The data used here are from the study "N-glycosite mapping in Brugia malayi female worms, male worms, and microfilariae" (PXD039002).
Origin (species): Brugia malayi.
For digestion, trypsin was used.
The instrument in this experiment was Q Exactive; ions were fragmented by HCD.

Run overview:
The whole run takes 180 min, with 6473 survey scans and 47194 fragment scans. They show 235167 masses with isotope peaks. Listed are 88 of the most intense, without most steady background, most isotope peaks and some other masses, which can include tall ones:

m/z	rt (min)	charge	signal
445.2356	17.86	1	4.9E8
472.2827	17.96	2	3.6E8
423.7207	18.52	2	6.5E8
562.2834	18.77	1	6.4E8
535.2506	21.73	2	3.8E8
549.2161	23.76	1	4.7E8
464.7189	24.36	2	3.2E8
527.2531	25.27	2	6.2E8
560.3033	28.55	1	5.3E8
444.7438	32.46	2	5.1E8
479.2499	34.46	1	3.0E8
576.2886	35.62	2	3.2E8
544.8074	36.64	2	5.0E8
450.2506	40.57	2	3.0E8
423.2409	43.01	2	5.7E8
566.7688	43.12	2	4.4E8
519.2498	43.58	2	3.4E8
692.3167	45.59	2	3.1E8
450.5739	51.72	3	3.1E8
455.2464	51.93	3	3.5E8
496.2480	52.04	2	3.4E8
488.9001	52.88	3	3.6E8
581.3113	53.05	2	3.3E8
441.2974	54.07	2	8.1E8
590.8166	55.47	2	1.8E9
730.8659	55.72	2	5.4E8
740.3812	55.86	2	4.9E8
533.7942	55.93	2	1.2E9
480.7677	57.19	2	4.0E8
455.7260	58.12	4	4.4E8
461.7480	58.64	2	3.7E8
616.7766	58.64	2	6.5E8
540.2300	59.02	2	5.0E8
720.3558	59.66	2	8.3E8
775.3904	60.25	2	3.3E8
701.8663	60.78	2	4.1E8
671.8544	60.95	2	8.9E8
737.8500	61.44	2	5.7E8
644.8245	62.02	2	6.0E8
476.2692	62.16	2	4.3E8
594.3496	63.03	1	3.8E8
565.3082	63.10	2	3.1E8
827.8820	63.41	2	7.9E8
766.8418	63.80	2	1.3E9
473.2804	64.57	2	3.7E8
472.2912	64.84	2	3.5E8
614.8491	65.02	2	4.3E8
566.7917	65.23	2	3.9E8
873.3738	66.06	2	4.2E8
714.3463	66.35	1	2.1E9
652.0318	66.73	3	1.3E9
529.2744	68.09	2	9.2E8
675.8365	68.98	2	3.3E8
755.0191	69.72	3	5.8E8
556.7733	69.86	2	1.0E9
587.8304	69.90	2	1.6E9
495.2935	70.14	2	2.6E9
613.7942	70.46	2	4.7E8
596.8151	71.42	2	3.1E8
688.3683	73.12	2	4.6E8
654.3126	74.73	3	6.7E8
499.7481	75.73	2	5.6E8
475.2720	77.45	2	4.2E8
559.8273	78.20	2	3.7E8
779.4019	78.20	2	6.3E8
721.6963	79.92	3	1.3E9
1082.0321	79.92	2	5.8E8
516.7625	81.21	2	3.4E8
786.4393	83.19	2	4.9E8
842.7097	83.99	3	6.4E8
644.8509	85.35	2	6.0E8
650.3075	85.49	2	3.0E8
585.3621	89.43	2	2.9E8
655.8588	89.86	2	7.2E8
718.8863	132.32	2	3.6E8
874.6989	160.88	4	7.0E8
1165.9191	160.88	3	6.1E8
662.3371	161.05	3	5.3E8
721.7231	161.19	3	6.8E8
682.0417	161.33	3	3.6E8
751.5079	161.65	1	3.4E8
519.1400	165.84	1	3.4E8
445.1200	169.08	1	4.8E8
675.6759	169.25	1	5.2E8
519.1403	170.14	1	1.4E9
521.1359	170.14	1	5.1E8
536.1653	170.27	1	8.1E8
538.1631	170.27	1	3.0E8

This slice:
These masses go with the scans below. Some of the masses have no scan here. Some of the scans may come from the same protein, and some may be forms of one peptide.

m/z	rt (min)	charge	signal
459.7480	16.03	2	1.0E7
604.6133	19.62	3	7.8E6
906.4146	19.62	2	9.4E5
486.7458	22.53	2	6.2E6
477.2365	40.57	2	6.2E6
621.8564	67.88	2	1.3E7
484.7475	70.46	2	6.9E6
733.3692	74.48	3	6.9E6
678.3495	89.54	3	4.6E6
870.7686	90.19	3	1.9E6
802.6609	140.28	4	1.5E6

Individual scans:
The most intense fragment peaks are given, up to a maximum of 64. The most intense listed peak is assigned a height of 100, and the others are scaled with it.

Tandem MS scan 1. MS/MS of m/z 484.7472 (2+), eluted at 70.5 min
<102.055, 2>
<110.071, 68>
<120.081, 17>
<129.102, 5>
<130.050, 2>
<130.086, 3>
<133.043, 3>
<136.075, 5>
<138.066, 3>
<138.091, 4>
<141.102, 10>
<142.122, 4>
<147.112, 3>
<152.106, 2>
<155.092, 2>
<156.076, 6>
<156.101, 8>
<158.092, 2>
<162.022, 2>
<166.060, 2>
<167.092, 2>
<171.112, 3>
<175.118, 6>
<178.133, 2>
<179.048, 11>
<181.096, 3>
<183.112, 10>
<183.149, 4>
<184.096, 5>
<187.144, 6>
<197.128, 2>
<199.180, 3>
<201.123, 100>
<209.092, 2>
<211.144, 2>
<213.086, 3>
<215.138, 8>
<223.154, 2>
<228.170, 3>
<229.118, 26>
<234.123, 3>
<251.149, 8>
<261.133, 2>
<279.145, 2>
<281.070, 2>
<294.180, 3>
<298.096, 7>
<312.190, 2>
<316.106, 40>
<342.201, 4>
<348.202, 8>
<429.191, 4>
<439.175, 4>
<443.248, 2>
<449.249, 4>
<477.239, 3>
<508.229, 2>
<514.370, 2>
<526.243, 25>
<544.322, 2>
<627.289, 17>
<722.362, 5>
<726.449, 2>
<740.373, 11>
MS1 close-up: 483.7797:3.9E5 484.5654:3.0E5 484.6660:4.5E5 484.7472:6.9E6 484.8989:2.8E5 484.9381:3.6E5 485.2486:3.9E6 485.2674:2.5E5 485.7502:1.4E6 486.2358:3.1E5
ID: DLLTPLHC(+57.02)
Certainty: 0.99
Ion assignments: a2 (201.123), Imm-H (110.071), y2 (316.106), b2 (229.118), y4 (526.243), y5 (627.289), y6 (740.373), y1 (179.048), int(PLH) (348.202), int(LH) (251.149), int(LT) (215.138), y2-H2O (298.096), int(LT-CO) (187.144), y6-H2O (722.362), int(PL-CO) (183.149), y3 (429.191), int(TPLH) (449.249), b3 (342.201), Imm-C(cam) (133.043), int(LTP-H2O) (294.180), int(LH-CO) (223.154), y4-H2O (508.229), int(PL) (211.144), b4 (443.248), int(LT-H2O) (197.128), int(LTP) (312.190)

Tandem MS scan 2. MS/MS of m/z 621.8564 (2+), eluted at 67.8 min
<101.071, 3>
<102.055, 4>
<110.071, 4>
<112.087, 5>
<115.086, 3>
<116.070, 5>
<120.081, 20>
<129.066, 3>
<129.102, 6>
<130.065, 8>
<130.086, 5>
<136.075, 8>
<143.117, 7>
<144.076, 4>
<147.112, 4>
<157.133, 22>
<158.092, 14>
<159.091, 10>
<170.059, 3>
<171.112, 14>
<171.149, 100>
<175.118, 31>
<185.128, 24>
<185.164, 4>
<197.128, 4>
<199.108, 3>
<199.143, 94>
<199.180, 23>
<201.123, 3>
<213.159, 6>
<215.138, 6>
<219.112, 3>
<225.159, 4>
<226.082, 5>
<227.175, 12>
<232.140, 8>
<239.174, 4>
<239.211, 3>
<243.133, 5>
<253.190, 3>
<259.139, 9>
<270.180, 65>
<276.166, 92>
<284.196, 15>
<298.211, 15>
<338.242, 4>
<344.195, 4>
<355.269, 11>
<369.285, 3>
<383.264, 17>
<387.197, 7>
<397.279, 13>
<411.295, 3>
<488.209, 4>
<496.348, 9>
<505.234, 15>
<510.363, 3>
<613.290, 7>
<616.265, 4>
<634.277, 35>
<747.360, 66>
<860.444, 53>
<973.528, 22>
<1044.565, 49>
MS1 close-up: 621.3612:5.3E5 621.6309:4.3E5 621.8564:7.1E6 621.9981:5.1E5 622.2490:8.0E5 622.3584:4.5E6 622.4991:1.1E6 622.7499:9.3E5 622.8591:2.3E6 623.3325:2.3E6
ID: VVALLLENDTR
Certainty: 0.99
Ion assignments: a2 (171.149), b2 (199.143), y2 (276.166), y6 (747.360), b3 (270.180), y7 (860.444), y9 (1044.565), y5 (634.277), y1 (175.118), int(AL) (185.128), int(LL-CO) (199.180), int(AL-CO) (157.133), y8 (973.528), b4 (383.264), int(ALL) (298.211), int(VAL) (284.196), y4 (505.234), y1-NH3 (158.092), int(VA) (171.112), int(VALL) (397.279), int(LL) (227.175), a4 (355.269), b5 (496.348), y2-NH3 (259.139), int(VA-CO) (143.117), int(LE-CO) (215.138), Imm-R-NH3 (112.087), int(LE) (243.133), y5-H2O (616.265), Imm-E (102.055), y4-NH3 (488.209), int(ALLL) (411.295)

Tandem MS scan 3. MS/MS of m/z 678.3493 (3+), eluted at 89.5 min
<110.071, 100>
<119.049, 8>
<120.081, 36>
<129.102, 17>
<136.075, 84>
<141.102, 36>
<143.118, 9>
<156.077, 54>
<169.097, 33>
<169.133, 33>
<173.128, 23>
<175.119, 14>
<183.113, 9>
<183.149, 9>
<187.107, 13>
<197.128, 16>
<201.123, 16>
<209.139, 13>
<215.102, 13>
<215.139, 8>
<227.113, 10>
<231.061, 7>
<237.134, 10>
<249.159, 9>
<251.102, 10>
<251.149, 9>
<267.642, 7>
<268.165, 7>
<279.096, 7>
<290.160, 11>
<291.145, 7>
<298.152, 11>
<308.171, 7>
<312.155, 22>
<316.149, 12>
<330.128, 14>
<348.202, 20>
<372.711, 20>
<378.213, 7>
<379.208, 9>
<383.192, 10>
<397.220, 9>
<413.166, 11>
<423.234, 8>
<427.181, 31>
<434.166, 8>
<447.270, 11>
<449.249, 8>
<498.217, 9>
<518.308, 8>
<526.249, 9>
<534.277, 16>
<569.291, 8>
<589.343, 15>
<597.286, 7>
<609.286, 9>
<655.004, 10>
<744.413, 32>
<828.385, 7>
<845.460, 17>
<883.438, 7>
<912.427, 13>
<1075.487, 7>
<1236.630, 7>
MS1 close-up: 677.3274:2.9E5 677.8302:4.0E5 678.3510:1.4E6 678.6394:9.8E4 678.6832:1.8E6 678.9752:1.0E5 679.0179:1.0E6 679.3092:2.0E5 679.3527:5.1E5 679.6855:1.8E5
ID: APVDDVTVDYLTPLHVAAH
Certainty: 0.99
Ion assignments: Imm-H (110.071), Imm-Y (136.075), y1 (156.077), a2 (141.102), int(PV-CO) (169.133), b2 (169.097), y7 (744.413), int(PVDD) (427.181), int(VT-CO) (173.128), int(PVD) (312.155), int(PLH) (348.202), y7^2 (372.711), y8 (845.460), y5 (534.277), int(VT) (201.123), int(PV) (197.128), int(PLHVAA) (589.343), int(VDD) (330.128), b9 (912.427), int(VD) (215.102), int(VD-CO) (187.107), int(HV-CO) (209.139), int(DVT) (316.149), y3 (298.152), int(PLHV) (447.270), int(DY-CO) (251.102), y2 (227.113), int(HV) (237.134), b4 (383.192), y4-H2O (379.208), b5 (498.217), int(LH) (251.149), y4 (397.220), int(VT-H2O) (183.113), int(PVDDV) (526.249), y8^2 (423.234), int(LT) (215.139), a6 (569.291), int(PLHVA) (518.308), int(TPLH) (449.249), int(HVA) (308.171), y16^2 (883.438), b6 (597.286), y5^2 (267.642), b3 (268.165), y11 (1236.630), b10 (1075.487), int(DY) (279.096), int(DD) (231.061)

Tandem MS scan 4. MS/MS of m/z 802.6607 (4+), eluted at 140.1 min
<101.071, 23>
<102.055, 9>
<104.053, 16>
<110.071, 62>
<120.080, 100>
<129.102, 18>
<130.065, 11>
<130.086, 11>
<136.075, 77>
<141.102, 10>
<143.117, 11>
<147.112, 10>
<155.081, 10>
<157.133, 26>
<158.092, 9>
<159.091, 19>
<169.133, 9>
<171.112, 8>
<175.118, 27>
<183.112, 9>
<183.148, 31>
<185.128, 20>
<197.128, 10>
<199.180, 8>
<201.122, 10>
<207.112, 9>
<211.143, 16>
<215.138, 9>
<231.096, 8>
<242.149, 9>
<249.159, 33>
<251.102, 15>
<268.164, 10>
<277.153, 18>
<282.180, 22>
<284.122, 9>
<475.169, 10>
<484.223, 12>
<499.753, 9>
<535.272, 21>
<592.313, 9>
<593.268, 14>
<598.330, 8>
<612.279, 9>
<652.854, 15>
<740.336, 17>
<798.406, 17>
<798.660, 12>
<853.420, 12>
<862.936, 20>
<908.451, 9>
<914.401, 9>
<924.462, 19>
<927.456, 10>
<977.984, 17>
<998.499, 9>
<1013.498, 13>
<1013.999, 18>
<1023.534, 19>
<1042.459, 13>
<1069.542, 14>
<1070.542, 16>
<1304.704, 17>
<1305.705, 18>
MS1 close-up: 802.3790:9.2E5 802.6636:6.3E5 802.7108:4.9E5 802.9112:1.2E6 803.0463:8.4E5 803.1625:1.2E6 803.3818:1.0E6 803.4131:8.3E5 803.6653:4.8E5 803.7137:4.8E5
ID: YLLAHSANQALATEDGFTPLAVALQQGHDR
Certainty: 0.99
Ion assignments: Imm-F (120.080), Imm-Y (136.075), Imm-H (110.071), a2 (249.159), int(PL-CO) (183.148), y1 (175.118), int(LA-CO) (157.133), Imm-Q (101.071), int(PLA) (282.180), b10^2 (535.272), int(LA) (185.128), y16^2 (862.936), y8 (924.462), y9 (1023.534), b2 (277.153), y19^2 isotope (1013.999), y12 isotope (1305.705), y12 (1304.704), y6 (740.336), p-NH3^4 (798.406), y18^2 (977.984), int(PL) (211.143), b10 isotope (1070.542), y12^2 (652.854), b10 (1069.542), y19^2 (1013.498), p-NH3^4 isotope (798.660), y7 (853.420), y4 (484.223), int(AV-CO) (143.117), y17^2 (927.456), b9 (998.499), b9^2 (499.753), int(LQ) (242.149), Imm-E (102.055), y5 (612.279), y1-NH3 (158.092), int(TE) (231.096), int(AV) (171.112), b5 (598.330)

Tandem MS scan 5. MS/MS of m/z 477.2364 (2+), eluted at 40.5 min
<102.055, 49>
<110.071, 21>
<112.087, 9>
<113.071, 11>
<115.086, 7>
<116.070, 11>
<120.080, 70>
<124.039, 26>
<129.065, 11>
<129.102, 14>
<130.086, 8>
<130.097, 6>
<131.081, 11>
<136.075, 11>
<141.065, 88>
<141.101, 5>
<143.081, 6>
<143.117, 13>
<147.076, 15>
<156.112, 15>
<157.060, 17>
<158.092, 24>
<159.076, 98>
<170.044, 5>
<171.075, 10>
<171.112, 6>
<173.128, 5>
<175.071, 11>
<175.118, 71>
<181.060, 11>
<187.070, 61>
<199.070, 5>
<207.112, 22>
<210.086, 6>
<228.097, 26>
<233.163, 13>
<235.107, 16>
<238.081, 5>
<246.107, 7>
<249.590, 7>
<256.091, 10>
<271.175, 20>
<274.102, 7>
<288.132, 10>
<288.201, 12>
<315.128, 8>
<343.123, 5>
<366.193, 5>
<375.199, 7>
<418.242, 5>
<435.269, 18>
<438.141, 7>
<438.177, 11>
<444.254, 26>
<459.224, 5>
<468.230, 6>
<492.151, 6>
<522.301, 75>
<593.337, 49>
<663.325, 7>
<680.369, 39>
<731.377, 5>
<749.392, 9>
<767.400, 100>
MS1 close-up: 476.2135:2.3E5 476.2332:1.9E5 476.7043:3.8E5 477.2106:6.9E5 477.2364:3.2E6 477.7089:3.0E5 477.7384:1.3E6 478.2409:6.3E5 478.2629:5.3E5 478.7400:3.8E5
ID: GESSASFLR
Certainty: 0.99
Ion assignments: y7 (767.400), a2 (159.076), y4 (522.301), y1 (175.118), Imm-F (120.080), b2 (187.070), y5 (593.337), Imm-E (102.055), y6 (680.369), y1-NH3 (158.092), int(SF-CO) (207.112), y2-NH3 (271.175), y3 (435.269), int(SS-H2O) (157.060), int(SF) (235.107), int(SS-CO) (147.076), y2 (288.201), int(SS) (175.071), b3-H2O (256.091), y7-H2O (749.392), Imm-R-NH3 (112.087), b3 (274.102), y7-H2O^2 (375.199), a3 (246.107), p-H2O^2 (468.230), y3-NH3 (418.242), b4-H2O (343.123)

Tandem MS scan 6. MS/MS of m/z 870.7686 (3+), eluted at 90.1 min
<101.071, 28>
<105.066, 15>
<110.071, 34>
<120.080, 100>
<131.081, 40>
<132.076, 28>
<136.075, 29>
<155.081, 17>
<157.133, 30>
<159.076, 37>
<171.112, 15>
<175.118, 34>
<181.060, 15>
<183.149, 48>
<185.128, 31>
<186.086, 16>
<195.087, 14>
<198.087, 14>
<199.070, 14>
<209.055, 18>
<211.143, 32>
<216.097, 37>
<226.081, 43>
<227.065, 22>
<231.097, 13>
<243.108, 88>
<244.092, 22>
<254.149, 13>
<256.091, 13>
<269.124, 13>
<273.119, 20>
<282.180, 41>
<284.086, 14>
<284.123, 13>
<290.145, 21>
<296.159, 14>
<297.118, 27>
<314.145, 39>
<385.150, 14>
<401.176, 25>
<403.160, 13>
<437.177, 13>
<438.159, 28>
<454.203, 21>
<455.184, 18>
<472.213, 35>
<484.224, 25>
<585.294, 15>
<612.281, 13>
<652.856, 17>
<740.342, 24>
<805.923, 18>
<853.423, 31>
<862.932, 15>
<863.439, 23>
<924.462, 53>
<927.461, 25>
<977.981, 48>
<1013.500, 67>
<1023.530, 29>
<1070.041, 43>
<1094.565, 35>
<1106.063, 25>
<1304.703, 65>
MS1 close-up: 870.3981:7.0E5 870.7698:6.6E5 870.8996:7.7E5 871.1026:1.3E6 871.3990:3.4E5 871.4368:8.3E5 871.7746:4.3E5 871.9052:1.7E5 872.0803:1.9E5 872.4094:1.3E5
Relative to scan 4, this peptide measures about 597.33 Da lighter. The peaks in common include scan 4's y8, y9, y12, y12^2, y16^2, y17^2, y18^2 and y19^2. Moved by the same mass: that scan's b9 to 401.176 (b4 here), b10 to 472.213 (b5 here).
ID: SANQALATEDGFTPLAVALQQGHDR
Certainty: 0.99
Ion assignments: Imm-F (120.080), int(NQ) (243.108), y19^2 (1013.500), y12 (1304.703), y8 (924.462), int(PL-CO) (183.149), y18^2 (977.981), y20^2 (1070.041), int(PLA) (282.180), a2 (131.081), int(ANQ) (314.145), b2 (159.076), b5 (472.213), y10 (1094.565), y1 (175.118), Imm-H (110.071), int(PL) (211.143), int(AL) (185.128), y7 (853.423), int(AL-CO) (157.133), y9 (1023.530), Imm-Q (101.071), y4 (484.224), y17^2 (927.461), b4 (401.176), y6 (740.342), y16^2 isotope (863.439), b5-H2O (454.203), y2 (290.145), b3 (273.119), b5-NH3 (455.184), y12^2 (652.856), int(AN) (186.086), int(AV) (171.112), y16^2 (862.932), b6 (585.294), int(GH) (195.087), b3-NH3 (256.091), int(TE) (231.097), y5 (612.281)

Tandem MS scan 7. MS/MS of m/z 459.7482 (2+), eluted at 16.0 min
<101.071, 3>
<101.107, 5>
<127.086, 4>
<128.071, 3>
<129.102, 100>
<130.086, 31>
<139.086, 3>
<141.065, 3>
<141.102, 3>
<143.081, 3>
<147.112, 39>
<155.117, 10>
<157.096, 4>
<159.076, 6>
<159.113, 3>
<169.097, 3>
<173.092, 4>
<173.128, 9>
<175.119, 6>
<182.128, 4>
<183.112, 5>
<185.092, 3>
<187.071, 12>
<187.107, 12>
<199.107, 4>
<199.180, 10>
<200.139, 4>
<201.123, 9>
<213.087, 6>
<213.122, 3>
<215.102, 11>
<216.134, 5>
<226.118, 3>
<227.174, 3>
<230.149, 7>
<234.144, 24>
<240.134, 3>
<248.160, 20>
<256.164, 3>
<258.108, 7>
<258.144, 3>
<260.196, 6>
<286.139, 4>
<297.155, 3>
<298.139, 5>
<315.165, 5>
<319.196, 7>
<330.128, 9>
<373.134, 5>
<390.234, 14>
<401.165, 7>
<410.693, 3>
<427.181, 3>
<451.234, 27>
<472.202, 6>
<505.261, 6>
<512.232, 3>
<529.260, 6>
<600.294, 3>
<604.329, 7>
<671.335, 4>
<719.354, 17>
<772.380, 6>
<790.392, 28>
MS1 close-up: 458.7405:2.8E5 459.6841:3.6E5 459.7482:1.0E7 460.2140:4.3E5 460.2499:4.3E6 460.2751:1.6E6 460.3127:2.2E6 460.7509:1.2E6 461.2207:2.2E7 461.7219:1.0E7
ID: KADVDAATK
Certainty: 0.99
Ion assignments: y1-H2O (129.102), y1 (147.112), y1-NH3 (130.086), y8 (790.392), p-NH3^2 (451.234), y2 (248.160), y7 (719.354), y4 (390.234), int(AD) (187.071), y4-NH3^2 (187.107), int(DV) (215.102), int(DVD) (330.128), y6 (604.329), y3 (319.196), y2-H2O (230.149), int(ADVD) (401.165), int(DAA) (258.108), b8 (772.380), b5 (529.260), y5 (505.261), int(AD-CO) (159.076), b2-NH3 (183.112), b3-NH3 (298.139), b3 (315.165), a1 (101.107), b4-NH3^2 (199.107), b2-H2O (182.128), b2 (200.139), int(ADV) (286.139), int(AT) (173.092), b7 (671.335), int(AA) (143.081), b3-H2O (297.155), b6 (600.294), b5-NH3 (512.232)

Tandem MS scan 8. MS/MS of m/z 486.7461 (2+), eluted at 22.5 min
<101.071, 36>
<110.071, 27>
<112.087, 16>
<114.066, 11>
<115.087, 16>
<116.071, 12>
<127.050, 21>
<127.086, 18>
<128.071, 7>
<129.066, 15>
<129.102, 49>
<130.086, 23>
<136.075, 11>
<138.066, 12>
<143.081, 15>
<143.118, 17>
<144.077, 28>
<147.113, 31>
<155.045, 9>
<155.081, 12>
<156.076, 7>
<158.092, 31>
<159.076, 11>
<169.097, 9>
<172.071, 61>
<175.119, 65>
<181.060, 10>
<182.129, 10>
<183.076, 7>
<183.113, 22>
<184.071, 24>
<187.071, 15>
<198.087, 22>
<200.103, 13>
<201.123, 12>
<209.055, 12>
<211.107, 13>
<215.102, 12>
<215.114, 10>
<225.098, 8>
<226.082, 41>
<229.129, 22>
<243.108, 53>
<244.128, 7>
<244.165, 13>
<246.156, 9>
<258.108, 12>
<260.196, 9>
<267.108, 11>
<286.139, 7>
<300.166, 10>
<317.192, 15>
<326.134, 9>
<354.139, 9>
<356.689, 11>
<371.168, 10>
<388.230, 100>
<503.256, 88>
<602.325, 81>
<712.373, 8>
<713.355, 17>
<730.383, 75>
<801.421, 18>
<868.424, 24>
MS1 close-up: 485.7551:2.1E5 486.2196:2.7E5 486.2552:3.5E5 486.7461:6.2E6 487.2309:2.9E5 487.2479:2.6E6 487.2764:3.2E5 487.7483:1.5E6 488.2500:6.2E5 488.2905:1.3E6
ID: NGAQVDAAAR
Certainty: 0.99
Ion assignments: y4 (388.230), y5 (503.256), y6 (602.325), y7 (730.383), y1 (175.119), b2 (172.071), b3 (243.108), b3-NH3 (226.082), Imm-Q (101.071), y1-NH3 (158.092), a2 (144.077), y2-NH3 (229.129), y8 (801.421), y7-NH3 (713.355), Imm-R-NH3 (112.087), int(AA-CO) (115.087), int(GA) (129.066), int(DA) (187.071), int(AA) (143.081), y3 (317.192), int(AQ) (200.103), int(DAA) (258.108), int(VD) (215.102), int(DA-CO) (159.076), y7-H2O^2 (356.689), b4 (371.168), a3 (215.114), y3-NH3 (300.166), b4-NH3 (354.139), b2-NH3 (155.045), y2 (246.156), y7-H2O (712.373), b3-H2O (225.098), int(VDA) (286.139)

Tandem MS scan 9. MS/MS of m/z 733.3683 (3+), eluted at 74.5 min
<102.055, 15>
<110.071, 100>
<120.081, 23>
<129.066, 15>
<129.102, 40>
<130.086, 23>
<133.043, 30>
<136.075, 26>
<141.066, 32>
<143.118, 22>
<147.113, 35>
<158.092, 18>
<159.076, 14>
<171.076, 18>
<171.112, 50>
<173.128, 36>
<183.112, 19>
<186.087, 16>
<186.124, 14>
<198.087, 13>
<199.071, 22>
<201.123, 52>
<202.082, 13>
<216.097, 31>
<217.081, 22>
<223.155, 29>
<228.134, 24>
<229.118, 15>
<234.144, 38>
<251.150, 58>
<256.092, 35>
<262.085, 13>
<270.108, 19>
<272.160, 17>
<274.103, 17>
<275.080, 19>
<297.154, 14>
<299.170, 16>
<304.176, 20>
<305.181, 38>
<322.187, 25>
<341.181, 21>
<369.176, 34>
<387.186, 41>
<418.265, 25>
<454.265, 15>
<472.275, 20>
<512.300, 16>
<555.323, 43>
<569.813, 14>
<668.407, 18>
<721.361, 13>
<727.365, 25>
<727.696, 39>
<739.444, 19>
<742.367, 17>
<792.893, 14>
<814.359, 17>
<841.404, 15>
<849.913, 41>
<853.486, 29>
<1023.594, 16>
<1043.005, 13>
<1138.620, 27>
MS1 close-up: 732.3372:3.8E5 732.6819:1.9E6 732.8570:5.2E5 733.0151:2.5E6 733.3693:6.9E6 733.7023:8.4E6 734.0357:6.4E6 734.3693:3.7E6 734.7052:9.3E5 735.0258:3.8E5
ID: LGTDINTC(+57.02)NAN(+0.98)GLNALHLASK
Certainty: 0.99
Ion assignments: Imm-H (110.071), int(LH) (251.150), y4-NH3^2 (201.123), b2 (171.112), y5 (555.323), b4 (387.186), y16^2 (849.913), y1-H2O (129.102), p-NH3^3 (727.696), y3 (305.181), y2 (234.144), y1 (147.113), int(GTD-H2O) (256.092), b4-H2O (369.176), int(GT-H2O) (141.066), int(NT) (216.097), Imm-C(cam) (133.043), int(LH-CO) (223.155), y8 (853.486), y11 (1138.620), p-H2O^3 (727.365), y4 (418.265), int(ALH) (322.187), int(IN) (228.134), y1-NH3 (130.086), a2 (143.118), int(TD-H2O) (199.071), int(TD) (217.081), int(C(+57.02)N) (275.080), y7 (739.444), y6 (668.407), int(NA-CO) (158.092), y14^2 (742.367), int(GTD) (274.103), b3 (272.160), y10 (1023.594), int(LNA) (299.170), y10^2 (512.300), int(NA) (186.087), y16-NH3^2 (841.404), int(DI) (229.118), y11^2 (569.813), y15^2 (792.893), int(GT) (159.076), y20^2 (1043.005), int(NT-H2O) (198.087), int(TC(+57.02)) (262.085)

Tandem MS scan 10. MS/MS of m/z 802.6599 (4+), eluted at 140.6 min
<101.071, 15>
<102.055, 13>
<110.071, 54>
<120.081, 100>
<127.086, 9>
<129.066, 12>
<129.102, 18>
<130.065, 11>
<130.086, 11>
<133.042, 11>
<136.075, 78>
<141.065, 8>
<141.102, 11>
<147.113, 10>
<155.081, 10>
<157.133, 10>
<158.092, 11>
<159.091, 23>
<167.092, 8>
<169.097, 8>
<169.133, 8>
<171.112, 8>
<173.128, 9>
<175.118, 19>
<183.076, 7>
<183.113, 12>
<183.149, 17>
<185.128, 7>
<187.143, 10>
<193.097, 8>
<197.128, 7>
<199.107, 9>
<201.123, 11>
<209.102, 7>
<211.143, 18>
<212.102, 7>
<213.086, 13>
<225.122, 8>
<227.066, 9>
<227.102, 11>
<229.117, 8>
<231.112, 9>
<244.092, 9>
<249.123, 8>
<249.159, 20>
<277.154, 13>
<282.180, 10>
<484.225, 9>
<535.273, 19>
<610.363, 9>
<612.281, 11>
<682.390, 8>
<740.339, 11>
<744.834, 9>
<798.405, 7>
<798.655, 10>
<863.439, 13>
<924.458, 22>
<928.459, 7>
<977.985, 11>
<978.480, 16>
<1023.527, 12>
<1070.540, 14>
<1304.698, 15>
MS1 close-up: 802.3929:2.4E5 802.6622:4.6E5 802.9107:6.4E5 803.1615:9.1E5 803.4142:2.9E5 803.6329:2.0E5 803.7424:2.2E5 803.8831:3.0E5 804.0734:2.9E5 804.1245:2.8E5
The same precursor as scan 4. Shared peaks include that scan's y1, y4, y5, y6, y8, y9, y12 and y18^2.
ID: YLLAHSANQALATEDGFTPLAVALQQGHDR
Certainty: 0.90
Ion assignments: Imm-F (120.081), Imm-Y (136.075), Imm-H (110.071), y8 (924.458), a2 (249.159), b10^2 (535.273), y1 (175.118), int(PL) (211.143), int(PL-CO) (183.149), y18^2 isotope (978.480), y12 (1304.698), Imm-Q (101.071), b2 (277.154), Imm-E (102.055), y9 (1023.527), y18^2 (977.985), y1-NH3 (158.092), y5 (612.281), y6 (740.339), int(LA-CO) (157.133), int(PLA) (282.180), p-NH3^4 isotope (798.655), int(TP) (199.107), y4 (484.225), int(FT-H2O) (231.112), int(FT) (249.123), int(AV) (171.112), p-NH3^4 (798.405), int(LA) (185.128), int(AH) (209.102)

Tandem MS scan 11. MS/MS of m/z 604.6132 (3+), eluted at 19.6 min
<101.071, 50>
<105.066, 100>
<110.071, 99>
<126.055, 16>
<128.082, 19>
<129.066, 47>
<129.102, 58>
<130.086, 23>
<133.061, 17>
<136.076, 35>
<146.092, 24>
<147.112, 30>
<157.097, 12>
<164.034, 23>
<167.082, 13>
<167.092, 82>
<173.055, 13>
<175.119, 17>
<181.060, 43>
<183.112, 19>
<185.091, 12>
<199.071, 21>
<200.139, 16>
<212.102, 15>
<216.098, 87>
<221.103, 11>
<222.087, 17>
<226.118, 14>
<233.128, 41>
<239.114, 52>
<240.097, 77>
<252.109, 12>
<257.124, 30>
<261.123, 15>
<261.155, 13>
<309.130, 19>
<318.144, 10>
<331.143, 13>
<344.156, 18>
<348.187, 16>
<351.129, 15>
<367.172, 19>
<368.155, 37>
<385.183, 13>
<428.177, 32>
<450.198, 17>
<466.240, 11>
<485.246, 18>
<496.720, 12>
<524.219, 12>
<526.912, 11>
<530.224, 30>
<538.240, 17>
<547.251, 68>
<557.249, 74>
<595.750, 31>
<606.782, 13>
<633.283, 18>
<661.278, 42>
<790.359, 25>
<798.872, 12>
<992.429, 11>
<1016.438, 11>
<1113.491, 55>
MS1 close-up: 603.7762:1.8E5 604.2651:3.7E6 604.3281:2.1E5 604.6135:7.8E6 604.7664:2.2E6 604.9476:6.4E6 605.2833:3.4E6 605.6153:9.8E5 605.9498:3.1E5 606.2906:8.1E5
ID: SQQQQVPSDNSQHSNK
Certainty: 0.99
Ion assignments: Imm-H (110.071), b2 (216.098), y10^2 (557.249), y1-H2O (129.102), y10 (1113.491), Imm-Q (101.071), y1 (147.112), y14-NH3^2 (790.359), y1-NH3 (130.086), b2-NH3 (199.071), y4 (485.246), b3 (344.156), y3 (348.187), y11^2 (606.782), y2 (261.155), int(QQQ) (385.183), y14^2 (798.872), y9 (1016.438)

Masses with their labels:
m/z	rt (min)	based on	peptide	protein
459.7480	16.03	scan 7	KADVDAATK	Bma-unc-44
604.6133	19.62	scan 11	SQQQQVPSDNSQHSNK	Bma-unc-44
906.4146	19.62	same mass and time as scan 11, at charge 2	SQQQQVPSDNSQHSNK	Bma-unc-44
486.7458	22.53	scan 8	NGAQVDAAAR	Bma-unc-44
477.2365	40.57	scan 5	GESSASFLR	Bma-unc-44
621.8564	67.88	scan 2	VVALLLENDTR	Bma-unc-44
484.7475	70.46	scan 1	DLLTPLHC(+57.02)	Bma-unc-44
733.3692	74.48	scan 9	LGTDINTC(+57.02)NAN(+0.98)GLNALHLASK	Bma-unc-44
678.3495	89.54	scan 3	APVDDVTVDYLTPLHVAAH	Bma-unc-44
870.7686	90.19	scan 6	SANQALATEDGFTPLAVALQQGHDR	Bma-unc-44
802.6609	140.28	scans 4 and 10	YLLAHSANQALATEDGFTPLAVALQQGHDR	Bma-unc-44

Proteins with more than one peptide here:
- Scans 1, 2, 3, 4, 5, 6, 7, 8, 9, 10 and 11: 10 peptides of BMA-UNC-44, isoform h (Bma-unc-44, A0A0J9XLP7). These scans cover residues 54-78, 94-114, 128-136, 189-229, 331-338, 389-407 and 519-528 of its 5679 residues.